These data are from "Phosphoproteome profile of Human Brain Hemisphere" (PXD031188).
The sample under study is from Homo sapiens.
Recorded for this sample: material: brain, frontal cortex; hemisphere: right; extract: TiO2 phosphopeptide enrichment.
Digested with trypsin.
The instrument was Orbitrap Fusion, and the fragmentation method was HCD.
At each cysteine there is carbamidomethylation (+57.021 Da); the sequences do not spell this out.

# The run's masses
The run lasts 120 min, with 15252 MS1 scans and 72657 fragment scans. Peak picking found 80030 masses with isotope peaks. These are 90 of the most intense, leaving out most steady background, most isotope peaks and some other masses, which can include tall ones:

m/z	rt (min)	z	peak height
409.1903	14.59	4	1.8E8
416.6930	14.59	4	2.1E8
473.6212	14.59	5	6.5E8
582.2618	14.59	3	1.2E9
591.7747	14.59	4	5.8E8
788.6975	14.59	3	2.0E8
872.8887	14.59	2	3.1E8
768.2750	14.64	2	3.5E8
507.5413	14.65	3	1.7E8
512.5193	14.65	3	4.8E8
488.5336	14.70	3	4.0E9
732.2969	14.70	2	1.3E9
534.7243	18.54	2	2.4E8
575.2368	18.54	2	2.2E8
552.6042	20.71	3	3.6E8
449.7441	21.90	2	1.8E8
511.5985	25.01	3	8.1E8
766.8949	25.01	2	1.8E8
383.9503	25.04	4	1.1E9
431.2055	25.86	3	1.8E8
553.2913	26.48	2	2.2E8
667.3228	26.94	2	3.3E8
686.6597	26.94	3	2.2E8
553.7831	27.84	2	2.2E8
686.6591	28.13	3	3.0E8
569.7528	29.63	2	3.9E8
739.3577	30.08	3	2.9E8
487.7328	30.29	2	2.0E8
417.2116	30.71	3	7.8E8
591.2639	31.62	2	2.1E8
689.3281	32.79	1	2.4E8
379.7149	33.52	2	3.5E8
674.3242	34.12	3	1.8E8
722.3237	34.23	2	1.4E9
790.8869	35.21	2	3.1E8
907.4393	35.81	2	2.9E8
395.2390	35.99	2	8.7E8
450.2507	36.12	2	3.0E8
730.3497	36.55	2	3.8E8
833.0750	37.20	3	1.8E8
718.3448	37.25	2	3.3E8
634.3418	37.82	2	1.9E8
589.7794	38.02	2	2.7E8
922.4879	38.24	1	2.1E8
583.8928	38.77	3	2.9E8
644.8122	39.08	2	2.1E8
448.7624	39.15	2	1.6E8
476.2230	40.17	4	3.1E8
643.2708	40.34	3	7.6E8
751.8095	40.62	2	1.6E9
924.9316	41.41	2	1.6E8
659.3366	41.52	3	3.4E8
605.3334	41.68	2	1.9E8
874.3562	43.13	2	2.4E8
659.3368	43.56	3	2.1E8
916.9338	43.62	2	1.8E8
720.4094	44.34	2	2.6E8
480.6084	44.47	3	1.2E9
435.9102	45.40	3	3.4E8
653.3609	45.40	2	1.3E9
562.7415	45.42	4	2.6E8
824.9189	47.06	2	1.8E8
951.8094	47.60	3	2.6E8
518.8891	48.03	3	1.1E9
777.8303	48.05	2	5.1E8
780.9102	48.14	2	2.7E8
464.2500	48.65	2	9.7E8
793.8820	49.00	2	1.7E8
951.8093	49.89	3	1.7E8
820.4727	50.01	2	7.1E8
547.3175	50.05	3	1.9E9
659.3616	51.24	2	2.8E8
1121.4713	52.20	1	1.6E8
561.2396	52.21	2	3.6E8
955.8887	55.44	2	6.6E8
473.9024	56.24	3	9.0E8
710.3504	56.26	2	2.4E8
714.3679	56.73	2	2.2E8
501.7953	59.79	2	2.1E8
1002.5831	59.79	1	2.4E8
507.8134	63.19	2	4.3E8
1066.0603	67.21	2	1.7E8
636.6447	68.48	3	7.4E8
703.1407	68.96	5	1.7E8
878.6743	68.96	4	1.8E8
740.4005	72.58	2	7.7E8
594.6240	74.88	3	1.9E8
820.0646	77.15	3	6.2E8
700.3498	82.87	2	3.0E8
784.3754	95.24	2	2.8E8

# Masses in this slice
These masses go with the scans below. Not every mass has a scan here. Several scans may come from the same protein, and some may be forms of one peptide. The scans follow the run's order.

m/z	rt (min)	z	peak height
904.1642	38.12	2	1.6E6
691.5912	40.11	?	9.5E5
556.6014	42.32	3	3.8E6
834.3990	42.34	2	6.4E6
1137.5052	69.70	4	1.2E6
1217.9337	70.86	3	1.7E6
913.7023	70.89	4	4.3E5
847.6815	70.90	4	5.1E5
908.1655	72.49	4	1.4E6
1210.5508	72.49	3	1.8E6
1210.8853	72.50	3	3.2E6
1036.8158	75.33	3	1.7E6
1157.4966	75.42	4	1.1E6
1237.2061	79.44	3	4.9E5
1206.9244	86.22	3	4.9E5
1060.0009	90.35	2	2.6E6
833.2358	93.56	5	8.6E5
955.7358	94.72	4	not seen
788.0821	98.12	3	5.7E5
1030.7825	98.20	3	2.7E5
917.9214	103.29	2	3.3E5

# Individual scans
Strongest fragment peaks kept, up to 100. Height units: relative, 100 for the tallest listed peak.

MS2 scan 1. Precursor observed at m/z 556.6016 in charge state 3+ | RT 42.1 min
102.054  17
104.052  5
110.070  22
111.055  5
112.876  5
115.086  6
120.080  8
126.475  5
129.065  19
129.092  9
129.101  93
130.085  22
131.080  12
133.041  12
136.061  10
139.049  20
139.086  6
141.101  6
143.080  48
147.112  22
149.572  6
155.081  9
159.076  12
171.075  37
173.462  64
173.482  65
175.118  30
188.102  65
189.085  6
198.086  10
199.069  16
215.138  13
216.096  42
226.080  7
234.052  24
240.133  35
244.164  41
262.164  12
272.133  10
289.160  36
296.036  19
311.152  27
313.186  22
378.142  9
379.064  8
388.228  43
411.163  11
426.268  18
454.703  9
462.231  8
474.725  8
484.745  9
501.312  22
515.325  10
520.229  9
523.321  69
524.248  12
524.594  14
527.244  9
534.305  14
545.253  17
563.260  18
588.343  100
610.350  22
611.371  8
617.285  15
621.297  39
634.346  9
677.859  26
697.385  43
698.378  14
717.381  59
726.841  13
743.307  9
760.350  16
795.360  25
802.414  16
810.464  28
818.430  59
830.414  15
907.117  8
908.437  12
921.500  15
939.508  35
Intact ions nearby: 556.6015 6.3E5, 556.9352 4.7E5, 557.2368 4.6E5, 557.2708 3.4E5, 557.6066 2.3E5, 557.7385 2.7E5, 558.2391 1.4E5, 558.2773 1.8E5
Sequence: NTSAEKELSSPIS(ph)PK
Est. probability: 99%
Peaks accounted for: 102.054 immonium E, 129.101 y1-H2O, 130.085 y1-NH3, 147.112 y1, 188.102 a2, 198.086 b2-H2O, 199.069 b2-NH3, 216.096 b2, 244.164 y2, 262.164 y5-H3PO4(2+), 311.152 y5(2+), 313.186 y3-H3PO4, 378.142 int PIS(ph), 411.163 y3, 426.268 y4-H3PO4, 523.321 y5-H3PO4, 524.248 y4, 534.305 y10-H3PO4(2+), 610.350 y6-H3PO4, 621.297 y5, 634.346 y12-H3PO4(2+), 677.859 y13-H3PO4(2+), 697.385 y7-H3PO4, 726.841 y13(2+), 743.307 b7-NH3, 760.350 b7, 795.360 y7, 810.464 y8-H3PO4, 908.437 y8, 939.508 y9-H3PO4

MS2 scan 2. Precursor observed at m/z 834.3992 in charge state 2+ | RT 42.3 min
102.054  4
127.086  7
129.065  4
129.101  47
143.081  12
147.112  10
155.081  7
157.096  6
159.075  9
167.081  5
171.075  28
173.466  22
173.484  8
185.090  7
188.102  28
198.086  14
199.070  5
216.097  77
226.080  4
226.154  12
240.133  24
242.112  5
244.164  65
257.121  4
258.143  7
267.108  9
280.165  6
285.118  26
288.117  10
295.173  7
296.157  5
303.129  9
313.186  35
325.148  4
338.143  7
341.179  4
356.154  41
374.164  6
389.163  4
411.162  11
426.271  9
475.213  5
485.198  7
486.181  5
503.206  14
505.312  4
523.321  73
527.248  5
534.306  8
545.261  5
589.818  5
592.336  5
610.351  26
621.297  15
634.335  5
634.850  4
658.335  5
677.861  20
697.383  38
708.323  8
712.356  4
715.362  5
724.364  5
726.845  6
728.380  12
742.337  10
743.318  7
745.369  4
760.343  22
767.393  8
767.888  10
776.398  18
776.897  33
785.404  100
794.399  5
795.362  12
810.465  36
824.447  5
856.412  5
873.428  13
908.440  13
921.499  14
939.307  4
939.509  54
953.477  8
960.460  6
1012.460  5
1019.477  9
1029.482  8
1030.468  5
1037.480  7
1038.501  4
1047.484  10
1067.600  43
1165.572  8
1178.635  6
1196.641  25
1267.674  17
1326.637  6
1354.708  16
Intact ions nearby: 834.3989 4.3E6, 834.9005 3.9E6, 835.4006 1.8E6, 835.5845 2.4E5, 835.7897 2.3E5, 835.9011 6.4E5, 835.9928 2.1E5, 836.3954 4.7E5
Same neutral mass as scan 1, in a different charge state and at about the same time. The peaks in common include scan 1's b7, y1, y2, y3, y5, y7, y8 and y13(2+).
Sequence: NTSAEKELSSPIS(ph)PK
Est. probability: 99%
Peaks accounted for: 102.054 immonium E, 129.101 y1-H2O, 147.112 y1, 157.096 int SP-CO, 159.075 int SA, 167.081 int SP-H2O, 185.090 int SP, 188.102 a2, 198.086 b2-H2O, 199.070 b2-NH3, 216.097 b2, 226.154 y2-H2O, 240.133 int EK-H2O, 244.164 y2, 258.143 int EK, 285.118 b3-H2O, 288.117 int SAE, 303.129 b3, 313.186 y3-H3PO4, 356.154 b4-H2O, 374.164 b4, 389.163 int TSAE, 411.162 y3, 426.271 y4-H3PO4, 475.213 a5, 485.198 b5-H2O, 486.181 b5-NH3, 503.206 b5, 523.321 y5-H3PO4, 534.306 y10-H3PO4(2+), 610.351 y6-H3PO4, 621.297 y5, 634.335 y12-H3PO4(2+), 677.861 y13-H3PO4(2+), 697.383 y7-H3PO4, 708.323 y6, 712.356 b14-H3PO4(2+), 726.845 y13(2+), 728.380 y14-H3PO4(2+), 742.337 b7-H2O, 743.318 b7-NH3, 760.343 b7, 785.404 precursor-H3PO4(2+), 795.362 y7, 810.465 y8-H3PO4, 856.412 b8-NH3, 873.428 b8, 908.440 y8, 939.509 y9-H3PO4, 960.460 b9, 1019.477 y9-H2O, 1029.482 b10-H2O, 1030.468 b10-NH3, 1037.480 y9, 1047.484 b10, 1067.600 y10-H3PO4, 1165.572 y10, 1196.641 y11-H3PO4, 1267.674 y12-H3PO4, 1326.637 b13-H3PO4, 1354.708 y13-H3PO4

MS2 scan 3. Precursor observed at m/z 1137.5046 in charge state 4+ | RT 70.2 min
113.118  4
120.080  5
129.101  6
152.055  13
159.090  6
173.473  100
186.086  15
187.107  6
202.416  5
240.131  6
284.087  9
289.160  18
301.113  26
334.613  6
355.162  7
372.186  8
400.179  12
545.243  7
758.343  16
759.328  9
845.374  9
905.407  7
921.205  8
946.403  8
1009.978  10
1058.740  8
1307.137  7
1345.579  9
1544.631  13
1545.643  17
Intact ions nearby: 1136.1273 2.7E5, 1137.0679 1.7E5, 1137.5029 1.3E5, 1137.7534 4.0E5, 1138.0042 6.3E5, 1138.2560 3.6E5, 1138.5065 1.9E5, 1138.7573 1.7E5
Sequence: GQDVVQEWQETS(ph)PTREEPAGEQKELAPAWEDTSPEQDNR
Est. probability: 50%
Next best: GQDVVQEWQET(ph)SPTREEPAGEQKELAPAWEDTSPEQDNR [5%]; GQDVVQEWQETSPT(ph)REEPAGEQKELAPAWEDTSPEQDNR [5%]; none of these [40%]
The fragments leave the site open.
Peaks accounted for, taking the likeliest candidate: 159.090 immonium W, 186.086 b2, 240.131 int APA, 284.087 b3-NH3, 289.160 y2, 301.113 b3, 372.186 a4, 400.179 b4, 758.343 y6, 845.374 y7, 946.403 y8, 1345.579 b23(2+), 1544.631 y13, 1545.643 y13 iso1

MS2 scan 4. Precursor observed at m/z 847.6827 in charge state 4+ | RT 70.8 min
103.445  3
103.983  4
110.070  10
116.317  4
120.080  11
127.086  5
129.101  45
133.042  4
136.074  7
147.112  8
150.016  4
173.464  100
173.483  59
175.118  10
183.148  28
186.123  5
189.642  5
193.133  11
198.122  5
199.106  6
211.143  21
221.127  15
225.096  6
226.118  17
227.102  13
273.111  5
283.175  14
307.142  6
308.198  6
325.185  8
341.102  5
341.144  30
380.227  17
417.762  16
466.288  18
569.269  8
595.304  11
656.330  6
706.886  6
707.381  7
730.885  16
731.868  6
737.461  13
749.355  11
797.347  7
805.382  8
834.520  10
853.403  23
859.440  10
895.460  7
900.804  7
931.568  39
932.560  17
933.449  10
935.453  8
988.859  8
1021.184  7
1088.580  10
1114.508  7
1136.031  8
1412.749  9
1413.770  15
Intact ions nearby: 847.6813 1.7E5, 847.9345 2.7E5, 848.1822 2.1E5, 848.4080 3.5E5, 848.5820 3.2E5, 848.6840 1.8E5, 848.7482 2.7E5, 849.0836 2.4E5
Sequence: LPPGKPGVGDVSRPFS(ph)PPIHSSS(ph)PPPIAPLAR
Est. probability: 15%
Next best: LPPGKPGVGDVSRPFS(ph)PPIHS(ph)SSPPPIAPLAR [10%]; LPPGKPGVGDVSRPFSPPIHS(ph)SS(ph)PPPIAPLAR [5%]; LPPGKPGVGDVS(ph)RPFS(ph)PPIHSSSPPPIAPLAR [5%]; none of these [65%]
The fragments leave the site open.
Peaks accounted for, taking the likeliest candidate: 110.070 immonium H, 120.080 immonium F, 175.118 y1, 183.148 a2, 193.133 b2-H2O, 211.143 b2, 283.175 int PGK, 308.198 b3, 380.227 int PPGK, 417.762 y8(2+), 466.288 y9(2+), 737.461 y7, 834.520 y8, 931.568 y9, 933.449 y26(3+)

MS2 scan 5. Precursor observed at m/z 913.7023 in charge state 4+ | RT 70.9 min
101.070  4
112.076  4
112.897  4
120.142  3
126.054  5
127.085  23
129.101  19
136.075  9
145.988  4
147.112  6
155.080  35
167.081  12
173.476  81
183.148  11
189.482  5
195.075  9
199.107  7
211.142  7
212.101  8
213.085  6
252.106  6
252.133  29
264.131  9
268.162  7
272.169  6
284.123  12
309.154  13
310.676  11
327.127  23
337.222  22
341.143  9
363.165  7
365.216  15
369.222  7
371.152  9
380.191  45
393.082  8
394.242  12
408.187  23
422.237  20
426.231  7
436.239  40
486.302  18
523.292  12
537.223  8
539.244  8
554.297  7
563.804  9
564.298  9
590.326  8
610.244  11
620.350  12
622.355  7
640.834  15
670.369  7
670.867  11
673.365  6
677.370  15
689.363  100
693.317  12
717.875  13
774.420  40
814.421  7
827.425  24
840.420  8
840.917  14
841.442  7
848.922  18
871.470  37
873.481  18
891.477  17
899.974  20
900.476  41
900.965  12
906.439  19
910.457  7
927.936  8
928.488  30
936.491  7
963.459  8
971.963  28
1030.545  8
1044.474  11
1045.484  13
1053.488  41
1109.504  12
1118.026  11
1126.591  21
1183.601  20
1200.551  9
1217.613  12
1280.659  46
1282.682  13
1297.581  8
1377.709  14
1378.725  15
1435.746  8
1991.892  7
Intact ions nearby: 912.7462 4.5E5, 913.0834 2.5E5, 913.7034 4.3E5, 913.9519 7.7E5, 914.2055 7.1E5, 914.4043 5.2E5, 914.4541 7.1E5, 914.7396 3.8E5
Sequence: EKVVS(ph)PPATPDNPADSPAPGPLGPPGPTGPPGPPGPPR
Est. probability: 85%
Next best: EKVVSPPAT(ph)PDNPADSPAPGPLGPPGPTGPPGPPGPPR [5%]
The fragments leave the site open.
Peaks accounted for, taking the likeliest candidate: 252.133 int PGP, 268.162 int GPL, 272.169 y2, 284.123 int PAD, 309.154 int GPPG, 310.676 y6(2+), 327.127 int PDN, 365.216 int PGPL, 369.222 y3, 371.152 int PADS, 422.237 int PGPLG, 436.239 y9(2+), 523.292 y5, 539.244 int PADSPA, 563.804 y12(2+), 610.244 int PDNPAD, 620.350 y6, 622.355 b6-H3PO4, 640.834 y14(2+), 677.370 y7, 689.363 y15(2+), 717.875 y16(2+), 774.420 y8, 814.421 y18-NH3(2+), 871.470 y9, 891.477 b9-H3PO4, 899.974 y20(2+), 900.476 y20(2+) iso1, 928.488 y10, 1044.474 b21-NH3(2+), 1109.504 b22(2+), 1126.591 y12, 1183.601 y13, 1217.613 b12-H3PO4, 1280.659 y14, 1297.581 b12-H2O, 1377.709 y15

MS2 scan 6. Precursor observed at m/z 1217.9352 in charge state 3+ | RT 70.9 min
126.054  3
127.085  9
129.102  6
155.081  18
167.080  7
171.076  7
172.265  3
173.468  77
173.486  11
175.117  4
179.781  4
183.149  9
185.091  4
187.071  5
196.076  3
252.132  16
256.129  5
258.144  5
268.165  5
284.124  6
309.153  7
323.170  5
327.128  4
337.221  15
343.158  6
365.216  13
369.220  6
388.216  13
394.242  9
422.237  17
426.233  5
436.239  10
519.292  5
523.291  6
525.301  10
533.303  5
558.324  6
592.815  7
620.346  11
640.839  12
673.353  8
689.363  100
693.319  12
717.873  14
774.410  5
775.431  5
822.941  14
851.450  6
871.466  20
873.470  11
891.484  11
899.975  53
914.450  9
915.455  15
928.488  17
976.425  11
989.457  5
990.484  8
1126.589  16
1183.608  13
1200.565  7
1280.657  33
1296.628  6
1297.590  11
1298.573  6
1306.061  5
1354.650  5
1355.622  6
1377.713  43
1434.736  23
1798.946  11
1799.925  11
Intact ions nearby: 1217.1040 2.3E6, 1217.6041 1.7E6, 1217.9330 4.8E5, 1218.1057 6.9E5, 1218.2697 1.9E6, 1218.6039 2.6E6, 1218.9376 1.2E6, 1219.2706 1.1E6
Same neutral mass as scan 5, in a different charge state and at about the same time. The peaks in common include scan 5's y12, y13, y14, y14(2+), y15, y15(2+), y16(2+) and y20(2+).
Sequence: EKVVS(ph)PPATPDNPADSPAPGPLGPPGPTGPPGPPGPPR
Est. probability: 85%
Next best: EKVVSPPAT(ph)PDNPADSPAPGPLGPPGPTGPPGPPGPPR [5%]
The fragments leave the site open.
Peaks accounted for, taking the likeliest candidate: 127.085 int PG-CO, 155.081 int PG, 167.080 int SP-H2O, 175.117 y1, 185.091 int SP, 187.071 int AD, 252.132 int PGP, 258.144 b2, 268.165 int GPL, 309.153 int GPPG, 323.170 int PAPG, 327.128 int PDN, 365.216 int PGPL, 369.220 y3, 422.237 int PGPLG, 436.239 y9(2+), 523.291 y5, 525.301 b5-H3PO4, 533.303 int PAPGPL, 620.346 y6, 640.839 y14(2+), 689.363 y15(2+), 717.873 y16(2+), 774.410 y17(2+), 822.941 y18(2+), 851.450 y19(2+), 871.466 y9, 891.484 b9-H3PO4, 899.975 y20(2+), 928.488 y10, 989.457 b9, 1126.589 y12, 1183.608 y13, 1280.657 y14, 1297.590 b12-H2O, 1298.573 b12-NH3, 1377.713 y15, 1434.736 y16, 1798.946 y20

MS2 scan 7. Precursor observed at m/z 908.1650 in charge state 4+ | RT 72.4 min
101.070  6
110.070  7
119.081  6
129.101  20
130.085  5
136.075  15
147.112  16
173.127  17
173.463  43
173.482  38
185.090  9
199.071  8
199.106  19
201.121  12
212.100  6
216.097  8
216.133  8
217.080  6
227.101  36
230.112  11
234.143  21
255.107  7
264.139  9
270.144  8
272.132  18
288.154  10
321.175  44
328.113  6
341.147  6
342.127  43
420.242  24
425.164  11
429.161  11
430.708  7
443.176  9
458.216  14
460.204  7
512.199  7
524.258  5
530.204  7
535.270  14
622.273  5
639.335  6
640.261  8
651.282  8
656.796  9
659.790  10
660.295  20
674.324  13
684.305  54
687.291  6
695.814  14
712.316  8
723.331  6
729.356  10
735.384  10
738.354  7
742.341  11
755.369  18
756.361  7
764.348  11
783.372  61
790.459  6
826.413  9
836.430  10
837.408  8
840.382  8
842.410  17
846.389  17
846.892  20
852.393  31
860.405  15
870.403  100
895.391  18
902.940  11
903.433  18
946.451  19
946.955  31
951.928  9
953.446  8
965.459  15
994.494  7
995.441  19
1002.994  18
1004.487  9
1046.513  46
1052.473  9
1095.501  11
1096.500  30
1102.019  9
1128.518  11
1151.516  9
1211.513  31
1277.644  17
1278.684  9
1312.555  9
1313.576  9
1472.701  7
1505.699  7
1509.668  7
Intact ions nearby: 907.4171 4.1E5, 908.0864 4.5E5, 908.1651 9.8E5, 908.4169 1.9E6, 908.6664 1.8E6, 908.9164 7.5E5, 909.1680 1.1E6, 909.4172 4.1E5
Sequence: DRWPEVSPEDTQSLSLSEES(ph)PSKETSLDVSSK
Est. probability: 90%
Next best: DRWPEVSPEDTQSLSLS(ph)EESPSKETSLDVSSK [5%]
The fragments leave the site open.
Peaks accounted for, taking the likeliest candidate: 101.070 immonium Q, 129.101 y1-H2O, 130.085 y1-NH3, 147.112 y1, 173.127 int SL-CO, 185.090 int SP, 199.071 int DT-H2O, 199.106 int PE-CO, 201.121 int SL, 212.100 int TQ-H2O, 216.097 int QS, 216.133 y2-H2O, 217.080 int DT, 227.101 int PE, 230.112 int TQ, 234.143 y2, 255.107 b2-NH3, 270.144 int SLS-H2O, 272.132 b2, 288.154 int SLS, 321.175 y3, 342.127 int PED, 420.242 y4, 429.161 int SPED, 443.176 int PEDT, 458.216 b3, 535.270 y5, 639.335 y12(2+), 656.796 b11(2+), 684.305 b5, 735.384 y7, 738.354 y14-H3PO4(2+), 783.372 b6, 836.430 y8, 840.382 y30(4+), 842.410 a7, 846.389 y16-H3PO4(2+), 846.892 y16-H3PO4(2+) iso1, 852.393 b7-H2O, 870.403 b7, 895.391 y16(2+), 902.940 y17-H3PO4(2+), 946.451 y18-H3PO4(2+), 946.955 y18-H3PO4(2+) iso1, 951.928 y17(2+), 995.441 y18(2+), 1002.994 y19-H3PO4(2+), 1046.513 y20-H3PO4(2+), 1095.501 y20(2+), 1096.500 b9, 1211.513 b10, 1277.644 y12, 1509.668 b13-H2O

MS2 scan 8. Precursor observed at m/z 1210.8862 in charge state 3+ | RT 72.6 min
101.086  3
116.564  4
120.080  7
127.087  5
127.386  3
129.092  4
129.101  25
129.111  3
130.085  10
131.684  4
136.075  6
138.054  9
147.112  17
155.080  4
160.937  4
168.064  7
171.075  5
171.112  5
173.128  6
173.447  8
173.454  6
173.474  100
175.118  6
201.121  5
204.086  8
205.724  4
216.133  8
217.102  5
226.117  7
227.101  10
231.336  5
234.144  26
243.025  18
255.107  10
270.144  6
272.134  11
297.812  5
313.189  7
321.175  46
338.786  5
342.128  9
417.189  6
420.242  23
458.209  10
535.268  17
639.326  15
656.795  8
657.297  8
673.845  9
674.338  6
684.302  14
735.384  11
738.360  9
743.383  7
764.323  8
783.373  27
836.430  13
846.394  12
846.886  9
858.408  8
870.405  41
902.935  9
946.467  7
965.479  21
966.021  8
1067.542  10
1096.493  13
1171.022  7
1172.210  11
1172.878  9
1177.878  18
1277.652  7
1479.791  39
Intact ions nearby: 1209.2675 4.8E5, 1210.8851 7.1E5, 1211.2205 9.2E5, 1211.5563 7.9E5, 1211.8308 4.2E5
Sequence: DRWPEVSPEDTQSLSLSEES(ph)PSKETSLDVSSK at M+1
Est. probability: 95%
Peaks accounted for: 129.101 y1-H2O, 129.111 immonium R, 130.085 y1-NH3, 147.112 y1, 173.128 int SL-CO, 201.121 int SL, 216.133 y2-H2O, 227.101 int PE, 234.144 y2, 255.107 b2-NH3, 272.134 b2, 321.175 y3, 342.128 int PED, 420.242 y4, 458.209 b3, 535.268 y5, 639.326 y12(2+), 656.795 b11(2+), 657.297 b11(2+) iso1, 673.845 y13-H3PO4(2+), 684.302 b5, 735.384 y7, 738.360 y14-H3PO4(2+), 783.373 b6, 836.430 y8, 846.394 y16-H3PO4(2+), 870.405 b7, 902.935 y17-H3PO4(2+), 965.479 y9, 1096.493 b9, 1177.878 precursor-H3PO4(3+), 1277.652 y12

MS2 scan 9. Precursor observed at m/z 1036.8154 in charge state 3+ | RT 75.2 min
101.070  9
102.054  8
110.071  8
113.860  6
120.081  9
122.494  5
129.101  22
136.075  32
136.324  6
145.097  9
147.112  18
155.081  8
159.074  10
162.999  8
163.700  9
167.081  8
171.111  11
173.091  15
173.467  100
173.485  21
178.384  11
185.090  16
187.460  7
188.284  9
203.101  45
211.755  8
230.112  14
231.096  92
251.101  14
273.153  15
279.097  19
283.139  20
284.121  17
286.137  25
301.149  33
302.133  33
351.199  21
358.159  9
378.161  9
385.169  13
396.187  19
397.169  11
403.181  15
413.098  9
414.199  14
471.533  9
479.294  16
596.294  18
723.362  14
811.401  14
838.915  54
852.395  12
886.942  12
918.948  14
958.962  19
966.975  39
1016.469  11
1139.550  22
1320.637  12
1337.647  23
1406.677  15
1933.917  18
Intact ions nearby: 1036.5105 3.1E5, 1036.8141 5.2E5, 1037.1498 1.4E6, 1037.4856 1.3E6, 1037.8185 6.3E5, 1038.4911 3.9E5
Sequence: TEATQGLDYVPSAGTIS(ph)PTSSLEEDKGFK
Est. probability: 85%
Next best: none of these [15%]
Peaks accounted for: 101.070 immonium Q, 102.054 immonium E, 120.081 immonium F, 129.101 y1-H2O, 136.075 immonium Y, 145.097 int AT-CO, 147.112 y1, 155.081 int AT-H2O, 159.074 int SA, 167.081 int PS-H2O, 171.111 int GL, 173.091 int AT, 185.090 int PS, 203.101 a2, 230.112 int TQ, 231.096 b2, 251.101 int DY-CO, 279.097 int DY, 283.139 int ATQ-H2O, 284.121 b3-H2O, 286.137 int GLD, 301.149 int ATQ, 302.133 b3, 351.199 y3, 378.161 int DYV, 385.169 b4-H2O, 403.181 b4, 479.294 y4, 723.362 y6, 966.975 y19-H3PO4(2+), 1139.550 y10, 1337.647 y12, 1406.677 y13-H3PO4

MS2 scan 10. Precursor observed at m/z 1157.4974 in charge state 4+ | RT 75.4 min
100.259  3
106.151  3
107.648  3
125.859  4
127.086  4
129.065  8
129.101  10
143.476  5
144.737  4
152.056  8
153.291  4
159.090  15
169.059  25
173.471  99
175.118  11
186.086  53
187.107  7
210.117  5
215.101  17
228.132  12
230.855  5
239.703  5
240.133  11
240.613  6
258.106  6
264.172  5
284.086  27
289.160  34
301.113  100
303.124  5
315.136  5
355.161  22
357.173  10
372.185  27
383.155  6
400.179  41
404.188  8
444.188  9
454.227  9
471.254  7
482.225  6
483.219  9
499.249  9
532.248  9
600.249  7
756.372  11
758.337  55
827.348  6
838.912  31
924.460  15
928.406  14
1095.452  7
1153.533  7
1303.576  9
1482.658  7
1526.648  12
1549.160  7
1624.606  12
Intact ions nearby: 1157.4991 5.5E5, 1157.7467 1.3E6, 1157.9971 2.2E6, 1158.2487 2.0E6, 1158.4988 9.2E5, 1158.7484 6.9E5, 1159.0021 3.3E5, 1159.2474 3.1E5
Sequence: GQDVVQEWQETS(ph)PTREEPAGEQKELAPAWEDTS(ph)PEQDNR
Est. probability: 70%
Next best: GQDVVQEWQET(ph)SPTREEPAGEQKELAPAWEDTS(ph)PEQDNR [10%]; GQDVVQEWQETSPT(ph)REEPAGEQKELAPAWEDTS(ph)PEQDNR [5%]; none of these [15%]
The fragments leave the site open.
Peaks accounted for, taking the likeliest candidate: 129.065 int AG, 159.090 immonium W, 169.059 b2-NH3, 175.118 y1, 186.086 b2, 187.107 int DV-CO, 215.101 int DV, 228.132 int VQ, 240.133 int APA, 258.106 int QE, 284.086 b3-NH3, 289.160 y2, 301.113 b3, 355.161 int PEQ, 357.173 int VQE, 372.185 a4, 383.155 b4-NH3, 400.179 b4, 404.188 y3, 444.188 int QEW, 471.254 a5, 482.225 b5-NH3, 483.219 int PAGEQ, 499.249 b5, 532.248 y4, 758.337 y6, 827.348 y7-H3PO4, 928.406 y8-H3PO4, 1526.648 y13-H3PO4, 1624.606 y13

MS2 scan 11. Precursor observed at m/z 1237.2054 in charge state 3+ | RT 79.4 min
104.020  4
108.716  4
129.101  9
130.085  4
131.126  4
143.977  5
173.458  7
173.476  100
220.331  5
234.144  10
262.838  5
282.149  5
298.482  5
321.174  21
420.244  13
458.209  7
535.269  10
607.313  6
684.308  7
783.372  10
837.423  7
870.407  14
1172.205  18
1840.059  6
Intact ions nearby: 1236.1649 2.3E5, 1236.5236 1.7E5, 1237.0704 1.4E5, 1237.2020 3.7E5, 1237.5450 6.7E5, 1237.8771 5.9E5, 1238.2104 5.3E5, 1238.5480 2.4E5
Sequence: DRWPEVSPEDTQS(ph)LSLSEES(ph)PSKETSLDVSSK
Est. probability: 10%
Next best: DRWPEVSPEDTQSLS(ph)LSEES(ph)PSKETSLDVSSK [10%]; DRWPEVSPEDTQSLSLSEES(ph)PS(ph)KETSLDVSSK [10%]; DRWPEVSPEDTQSLSLS(ph)EES(ph)PSKETSLDVSSK [10%]; none of these [60%]
The fragments leave the site open.
Peaks accounted for, taking the likeliest candidate: 129.101 y1-H2O, 130.085 y1-NH3, 234.144 y2, 321.174 y3, 420.244 y4, 458.209 b3, 535.269 y5, 684.308 b5, 783.372 b6, 870.407 b7

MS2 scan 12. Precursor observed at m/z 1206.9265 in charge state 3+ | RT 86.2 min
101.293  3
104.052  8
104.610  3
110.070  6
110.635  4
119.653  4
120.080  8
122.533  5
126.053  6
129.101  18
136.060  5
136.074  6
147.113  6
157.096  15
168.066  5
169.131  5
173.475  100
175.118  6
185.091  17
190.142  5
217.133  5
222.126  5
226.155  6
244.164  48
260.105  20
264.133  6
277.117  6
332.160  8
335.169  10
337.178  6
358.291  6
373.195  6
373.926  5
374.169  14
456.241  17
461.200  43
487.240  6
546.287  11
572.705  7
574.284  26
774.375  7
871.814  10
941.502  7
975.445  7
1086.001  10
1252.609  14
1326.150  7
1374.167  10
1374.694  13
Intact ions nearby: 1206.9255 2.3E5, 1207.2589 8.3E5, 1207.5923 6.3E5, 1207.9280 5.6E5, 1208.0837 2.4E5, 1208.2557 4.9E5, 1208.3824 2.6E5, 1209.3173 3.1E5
Sequence: SPFEIISPPASPPEMVGQRVPSAPGQES(ph)PIPDPK
Est. probability: 45%
Next best: SPFEIISPPAS(ph)PPEMVGQRVPSAPGQESPIPDPK [5%]; none of these [50%]
The fragments leave the site open.
Peaks accounted for, taking the likeliest candidate: 104.052 immonium M, 120.080 immonium F, 129.101 y1-H2O, 147.113 y1, 157.096 a2, 185.091 b2, 226.155 y2-H2O, 244.164 y2, 332.160 b3, 374.169 int PFE, 456.241 y4, 461.200 b4, 546.287 a5, 574.284 b5, 1374.167 y27-H3PO4(2+)

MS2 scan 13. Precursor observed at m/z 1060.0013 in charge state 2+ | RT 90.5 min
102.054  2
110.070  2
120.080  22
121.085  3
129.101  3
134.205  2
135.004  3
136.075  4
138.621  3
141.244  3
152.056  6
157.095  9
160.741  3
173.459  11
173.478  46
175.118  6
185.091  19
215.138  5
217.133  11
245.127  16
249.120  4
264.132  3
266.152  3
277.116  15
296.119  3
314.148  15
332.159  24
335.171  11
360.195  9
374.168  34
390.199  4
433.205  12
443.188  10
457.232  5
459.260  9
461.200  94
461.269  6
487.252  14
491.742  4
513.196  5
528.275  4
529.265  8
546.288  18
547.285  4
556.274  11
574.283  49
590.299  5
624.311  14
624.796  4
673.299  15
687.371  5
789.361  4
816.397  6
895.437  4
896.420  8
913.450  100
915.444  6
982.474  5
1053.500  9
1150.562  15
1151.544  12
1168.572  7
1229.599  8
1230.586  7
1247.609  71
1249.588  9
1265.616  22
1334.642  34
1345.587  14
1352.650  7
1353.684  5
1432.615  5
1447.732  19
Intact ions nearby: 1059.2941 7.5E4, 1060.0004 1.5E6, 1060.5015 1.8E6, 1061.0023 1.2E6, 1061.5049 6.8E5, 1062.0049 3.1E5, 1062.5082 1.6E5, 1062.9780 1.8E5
Sequence: SPFEIISPPAS(ph)PPEMVGQR
Est. probability: 99%
Peaks accounted for: 102.054 immonium E, 120.080 immonium F, 121.085 immonium F iso1, 157.095 a2, 175.118 y1, 185.091 b2, 217.133 int PF-CO, 245.127 int PF, 249.120 int FE-CO, 277.116 int FE, 314.148 b3-H2O, 332.159 b3, 360.195 y3, 374.168 int PFE, 390.199 int FEI, 433.205 a4, 443.188 b4-H2O, 459.260 y4, 461.200 b4, 487.252 int PFEI, 491.742 y9-H3PO4(2+), 546.288 a5, 556.274 b5-H2O, 574.283 b5, 590.299 y5, 624.311 y12-H3PO4(2+), 673.299 y12(2+), 687.371 b6, 816.397 y7, 895.437 y8-H2O, 896.420 y8-NH3, 913.450 y8, 982.474 y9-H3PO4, 1053.500 y10-H3PO4, 1150.562 y11-H3PO4, 1247.609 y12-H3PO4, 1334.642 y13-H3PO4, 1345.587 y12, 1432.615 y13, 1447.732 y14-H3PO4

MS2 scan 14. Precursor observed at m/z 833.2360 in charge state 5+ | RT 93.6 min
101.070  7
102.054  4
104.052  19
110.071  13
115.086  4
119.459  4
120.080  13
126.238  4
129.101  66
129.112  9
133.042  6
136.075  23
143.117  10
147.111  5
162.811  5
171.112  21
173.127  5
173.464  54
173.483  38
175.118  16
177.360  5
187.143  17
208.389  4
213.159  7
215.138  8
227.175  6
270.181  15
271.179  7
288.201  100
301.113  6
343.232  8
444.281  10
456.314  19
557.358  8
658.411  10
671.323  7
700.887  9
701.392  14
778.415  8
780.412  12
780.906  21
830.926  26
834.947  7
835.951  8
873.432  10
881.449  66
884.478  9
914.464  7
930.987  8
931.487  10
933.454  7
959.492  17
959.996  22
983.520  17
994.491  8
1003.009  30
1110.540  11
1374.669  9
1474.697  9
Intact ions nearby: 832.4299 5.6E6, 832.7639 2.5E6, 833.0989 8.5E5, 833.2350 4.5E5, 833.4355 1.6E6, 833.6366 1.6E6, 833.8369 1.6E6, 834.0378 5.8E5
Sequence: TLKLTTPTYGDLNHLVSATMSGVTTCLRFPGQLNADLR
Est. probability: 90%
Peaks accounted for: 101.070 immonium Q, 104.052 immonium M, 110.071 immonium H, 120.080 immonium F, 129.112 immonium R, 133.042 immonium C(cam), 136.075 immonium Y, 175.118 y1, 187.143 a2, 213.159 int LV, 215.138 b2, 270.181 b5-H2O(2+), 271.179 y2-NH3, 288.201 y2, 301.113 int NAD, 343.232 b3, 444.281 int KLTT, 456.314 b4, 557.358 b5, 658.411 b6, 701.392 y6, 780.412 y13(2+), 780.906 y13(2+) iso1, 830.926 y14(2+), 834.947 b15(2+), 881.449 y15(2+), 884.478 b16(2+), 930.987 y16(2+), 931.487 y16(2+) iso1, 959.492 y17(2+), 959.996 y17(2+) iso1, 983.520 y9, 994.491 y18-NH3(2+), 1003.009 y18(2+), 1110.540 y20-NH3(2+)

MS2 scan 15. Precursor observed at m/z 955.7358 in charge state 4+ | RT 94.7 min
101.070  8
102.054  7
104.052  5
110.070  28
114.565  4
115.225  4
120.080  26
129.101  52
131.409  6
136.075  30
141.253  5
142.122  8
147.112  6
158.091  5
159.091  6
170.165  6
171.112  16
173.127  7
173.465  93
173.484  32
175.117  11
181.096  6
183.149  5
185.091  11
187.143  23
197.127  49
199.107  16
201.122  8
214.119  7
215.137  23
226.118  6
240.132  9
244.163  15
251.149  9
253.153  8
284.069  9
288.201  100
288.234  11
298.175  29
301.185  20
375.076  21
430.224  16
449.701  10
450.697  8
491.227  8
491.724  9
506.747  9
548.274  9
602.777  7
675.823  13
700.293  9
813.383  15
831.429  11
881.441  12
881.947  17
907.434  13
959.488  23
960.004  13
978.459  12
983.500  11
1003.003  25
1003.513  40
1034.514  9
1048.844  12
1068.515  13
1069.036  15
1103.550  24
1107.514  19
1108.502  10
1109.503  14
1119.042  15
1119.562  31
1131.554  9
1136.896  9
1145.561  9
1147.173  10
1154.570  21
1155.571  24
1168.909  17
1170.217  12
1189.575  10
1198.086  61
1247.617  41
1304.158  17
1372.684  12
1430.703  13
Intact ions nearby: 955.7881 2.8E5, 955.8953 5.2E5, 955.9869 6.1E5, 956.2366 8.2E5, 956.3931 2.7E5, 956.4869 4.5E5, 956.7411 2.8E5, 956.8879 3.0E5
Against scan 14, this peptide measures about 342.23 Da lighter. The peaks in common include that scan's y1, y2, y9, y15(2+), y17(2+) and y18(2+).
Sequence: LTTPTYGDLNHLVSATMSGVTTCLRFPGQLNADLR
Est. probability: 90%
Peaks accounted for: 101.070 immonium Q, 104.052 immonium M, 110.070 immonium H, 120.080 immonium F, 136.075 immonium Y, 158.091 y1-NH3, 171.112 int TP-CO, 173.127 int VT-CO, 175.117 y1, 181.096 int TP-H2O, 187.143 a2, 197.127 b2-H2O, 199.107 int TP, 201.122 int VT, 215.137 b2, 251.149 int HL, 288.201 y2, 298.175 b3-H2O, 881.441 y15(2+), 881.947 y15(2+) iso1, 959.488 y17(2+), 983.500 y9, 1003.003 y18(2+), 1003.513 y18(2+) iso1, 1068.515 y19(2+), 1119.042 y20(2+), 1145.561 y21-H2O(2+), 1154.570 y21(2+), 1168.909 y32(3+), 1189.575 y22-NH3(2+), 1198.086 y22(2+), 1247.617 y23(2+), 1304.158 y24(2+), 1372.684 y25(2+)

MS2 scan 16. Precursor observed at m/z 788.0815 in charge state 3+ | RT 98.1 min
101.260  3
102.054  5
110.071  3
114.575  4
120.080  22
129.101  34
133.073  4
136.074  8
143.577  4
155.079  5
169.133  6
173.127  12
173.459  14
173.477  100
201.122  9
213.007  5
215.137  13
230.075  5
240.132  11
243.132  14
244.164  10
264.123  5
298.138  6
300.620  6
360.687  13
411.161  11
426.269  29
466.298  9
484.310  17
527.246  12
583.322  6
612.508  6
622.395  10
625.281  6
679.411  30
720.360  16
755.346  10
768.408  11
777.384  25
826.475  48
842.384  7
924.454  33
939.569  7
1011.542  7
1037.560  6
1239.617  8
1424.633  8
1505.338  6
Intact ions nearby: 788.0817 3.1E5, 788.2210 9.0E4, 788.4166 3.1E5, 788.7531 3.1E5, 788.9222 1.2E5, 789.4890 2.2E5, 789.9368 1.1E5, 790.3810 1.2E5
Sequence: IEKLPSINDLDSIFGPVLS(ph)PK
Est. probability: 99%
Peaks accounted for: 102.054 immonium E, 120.080 immonium F, 129.101 y1-H2O, 155.079 int GP, 173.127 int SI-CO, 201.122 int SI, 215.137 a2, 230.075 int ND, 243.132 b2, 244.164 y2, 360.687 y6(2+), 411.161 y3, 426.269 y4-H3PO4, 466.298 b4-H2O, 484.310 b4, 527.246 int PSIND, 622.395 y6-H3PO4, 679.411 y7-H3PO4, 720.360 y6, 777.384 y7, 826.475 y8-H3PO4, 924.454 y8, 939.569 y9-H3PO4

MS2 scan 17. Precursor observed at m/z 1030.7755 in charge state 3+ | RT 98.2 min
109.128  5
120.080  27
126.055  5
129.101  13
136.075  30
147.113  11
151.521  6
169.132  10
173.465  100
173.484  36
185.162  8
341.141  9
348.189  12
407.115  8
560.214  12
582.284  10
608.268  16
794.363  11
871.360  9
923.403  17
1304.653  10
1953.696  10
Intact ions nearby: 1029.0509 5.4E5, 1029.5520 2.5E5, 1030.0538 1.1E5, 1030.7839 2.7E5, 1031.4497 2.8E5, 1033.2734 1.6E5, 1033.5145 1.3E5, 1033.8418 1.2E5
Sequence: GMLDNPNEPVSDLSYFDCIESVMENSK
Est. probability: 60%
Next best: none of these [40%]
Peaks accounted for: 120.080 immonium F, 129.101 y1-H2O, 136.075 immonium Y, 147.113 y1, 348.189 y3, 608.268 y5, 794.363 y7, 871.360 b8, 923.403 y8

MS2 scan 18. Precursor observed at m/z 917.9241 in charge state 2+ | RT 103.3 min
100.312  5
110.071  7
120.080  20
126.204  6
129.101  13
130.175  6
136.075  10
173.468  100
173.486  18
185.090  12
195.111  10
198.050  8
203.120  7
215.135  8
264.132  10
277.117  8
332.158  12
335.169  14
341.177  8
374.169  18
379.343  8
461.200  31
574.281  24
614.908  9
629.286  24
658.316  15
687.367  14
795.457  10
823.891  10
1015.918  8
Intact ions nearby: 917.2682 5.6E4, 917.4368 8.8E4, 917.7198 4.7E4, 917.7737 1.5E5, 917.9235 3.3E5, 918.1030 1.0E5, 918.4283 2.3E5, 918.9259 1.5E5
Sequence: SPFEIISPPAS(ph)PPEMVG
Est. probability: 50%
Next best: SPFEIIS(ph)PPASPPEMVG [30%]; none of these [20%]
The fragments leave the site open.
Peaks accounted for, taking the likeliest candidate: 120.080 immonium F, 185.090 b2, 332.158 b3, 374.169 int PFE, 461.200 b4, 574.281 b5, 629.286 y6, 687.367 b6

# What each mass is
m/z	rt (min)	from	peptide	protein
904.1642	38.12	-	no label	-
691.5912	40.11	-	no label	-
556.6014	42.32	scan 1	NTSAEKELSSPIS(ph)PK	MAP1A
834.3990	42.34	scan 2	NTSAEKELSSPIS(ph)PK	MAP1A
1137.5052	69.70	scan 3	GQDVVQEWQETS(ph)PTREEPAGEQKELAPAWEDTSPEQDNR (only a guess)	MAP1A, if the peptide is right
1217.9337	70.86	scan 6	EKVVS(ph)PPATPDNPADSPAPGPLGPPGPTGPPGPPGPPR (site uncertain)	SGIP1
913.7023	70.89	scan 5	EKVVS(ph)PPATPDNPADSPAPGPLGPPGPTGPPGPPGPPR (site uncertain)	SGIP1
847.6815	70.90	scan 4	LPPGKPGVGDVSRPFS(ph)PPIHSSS(ph)PPPIAPLAR (only a guess)	SGIP1, if the peptide is right
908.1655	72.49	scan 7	DRWPEVSPEDTQSLSLSEES(ph)PSKETSLDVSSK (site uncertain)	MAP1A
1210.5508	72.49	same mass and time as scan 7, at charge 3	DRWPEVSPEDTQSLSLSEES(ph)PSKETSLDVSSK (site uncertain)	MAP1A
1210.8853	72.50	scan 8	DRWPEVSPEDTQSLSLSEES(ph)PSKETSLDVSSK at M+1	MAP1A
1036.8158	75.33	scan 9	TEATQGLDYVPSAGTIS(ph)PTSSLEEDKGFK	MAP1A
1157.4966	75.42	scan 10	GQDVVQEWQETS(ph)PTREEPAGEQKELAPAWEDTS(ph)PEQDNR (site uncertain)	MAP1A
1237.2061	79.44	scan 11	DRWPEVSPEDTQS(ph)LSLSEES(ph)PSKETSLDVSSK (only a guess)	MAP1A, if the peptide is right
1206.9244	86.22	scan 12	SPFEIISPPASPPEMVGQRVPSAPGQES(ph)PIPDPK (only a guess)	MAP1A, if the peptide is right
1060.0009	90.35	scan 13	SPFEIISPPAS(ph)PPEMVGQR	MAP1A
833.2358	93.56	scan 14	TLKLTTPTYGDLNHLVSATMSGVTTCLRFPGQLNADLR	TUBB4A (or a close relative)
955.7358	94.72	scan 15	LTTPTYGDLNHLVSATMSGVTTCLRFPGQLNADLR	TUBB4A (or a close relative)
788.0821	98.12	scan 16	IEKLPSINDLDSIFGPVLS(ph)PK	SGIP1
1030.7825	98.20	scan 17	GMLDNPNEPVSDLSYFDCIESVMENSK (uncertain)	TLN2, if the peptide is right
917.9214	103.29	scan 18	SPFEIISPPAS(ph)PPEMVG (only a guess)	MAP1A, if the peptide is right

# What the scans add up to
- Scans 1, 2, 7, 8, 9, 10 and 13: 5 peptides of Microtubule-associated protein 1A (MAP1A, P78559). These scans cover residues 880-908, 1184-1215, 1643-1681, 1791-1809 and 2010-2024 of its 2803 residues. Scans 3, 11, 12 and 18 may belong here too.
- Scans 5, 6 and 16: 2 peptides of SH3-containing GRB2-like protein 3-interacting protein 1 (SGIP1, Q9BQI5). These scans cover residues 282-302 and 331-368 of its 828 residues. Scan 4 may belong here too.
- Scans 14 and 15: 2 peptides of Tubulin beta-4A chain (TUBB4A, P04350). These scans cover residues 214-251 of its 444 residues. Each could also come from a close relative.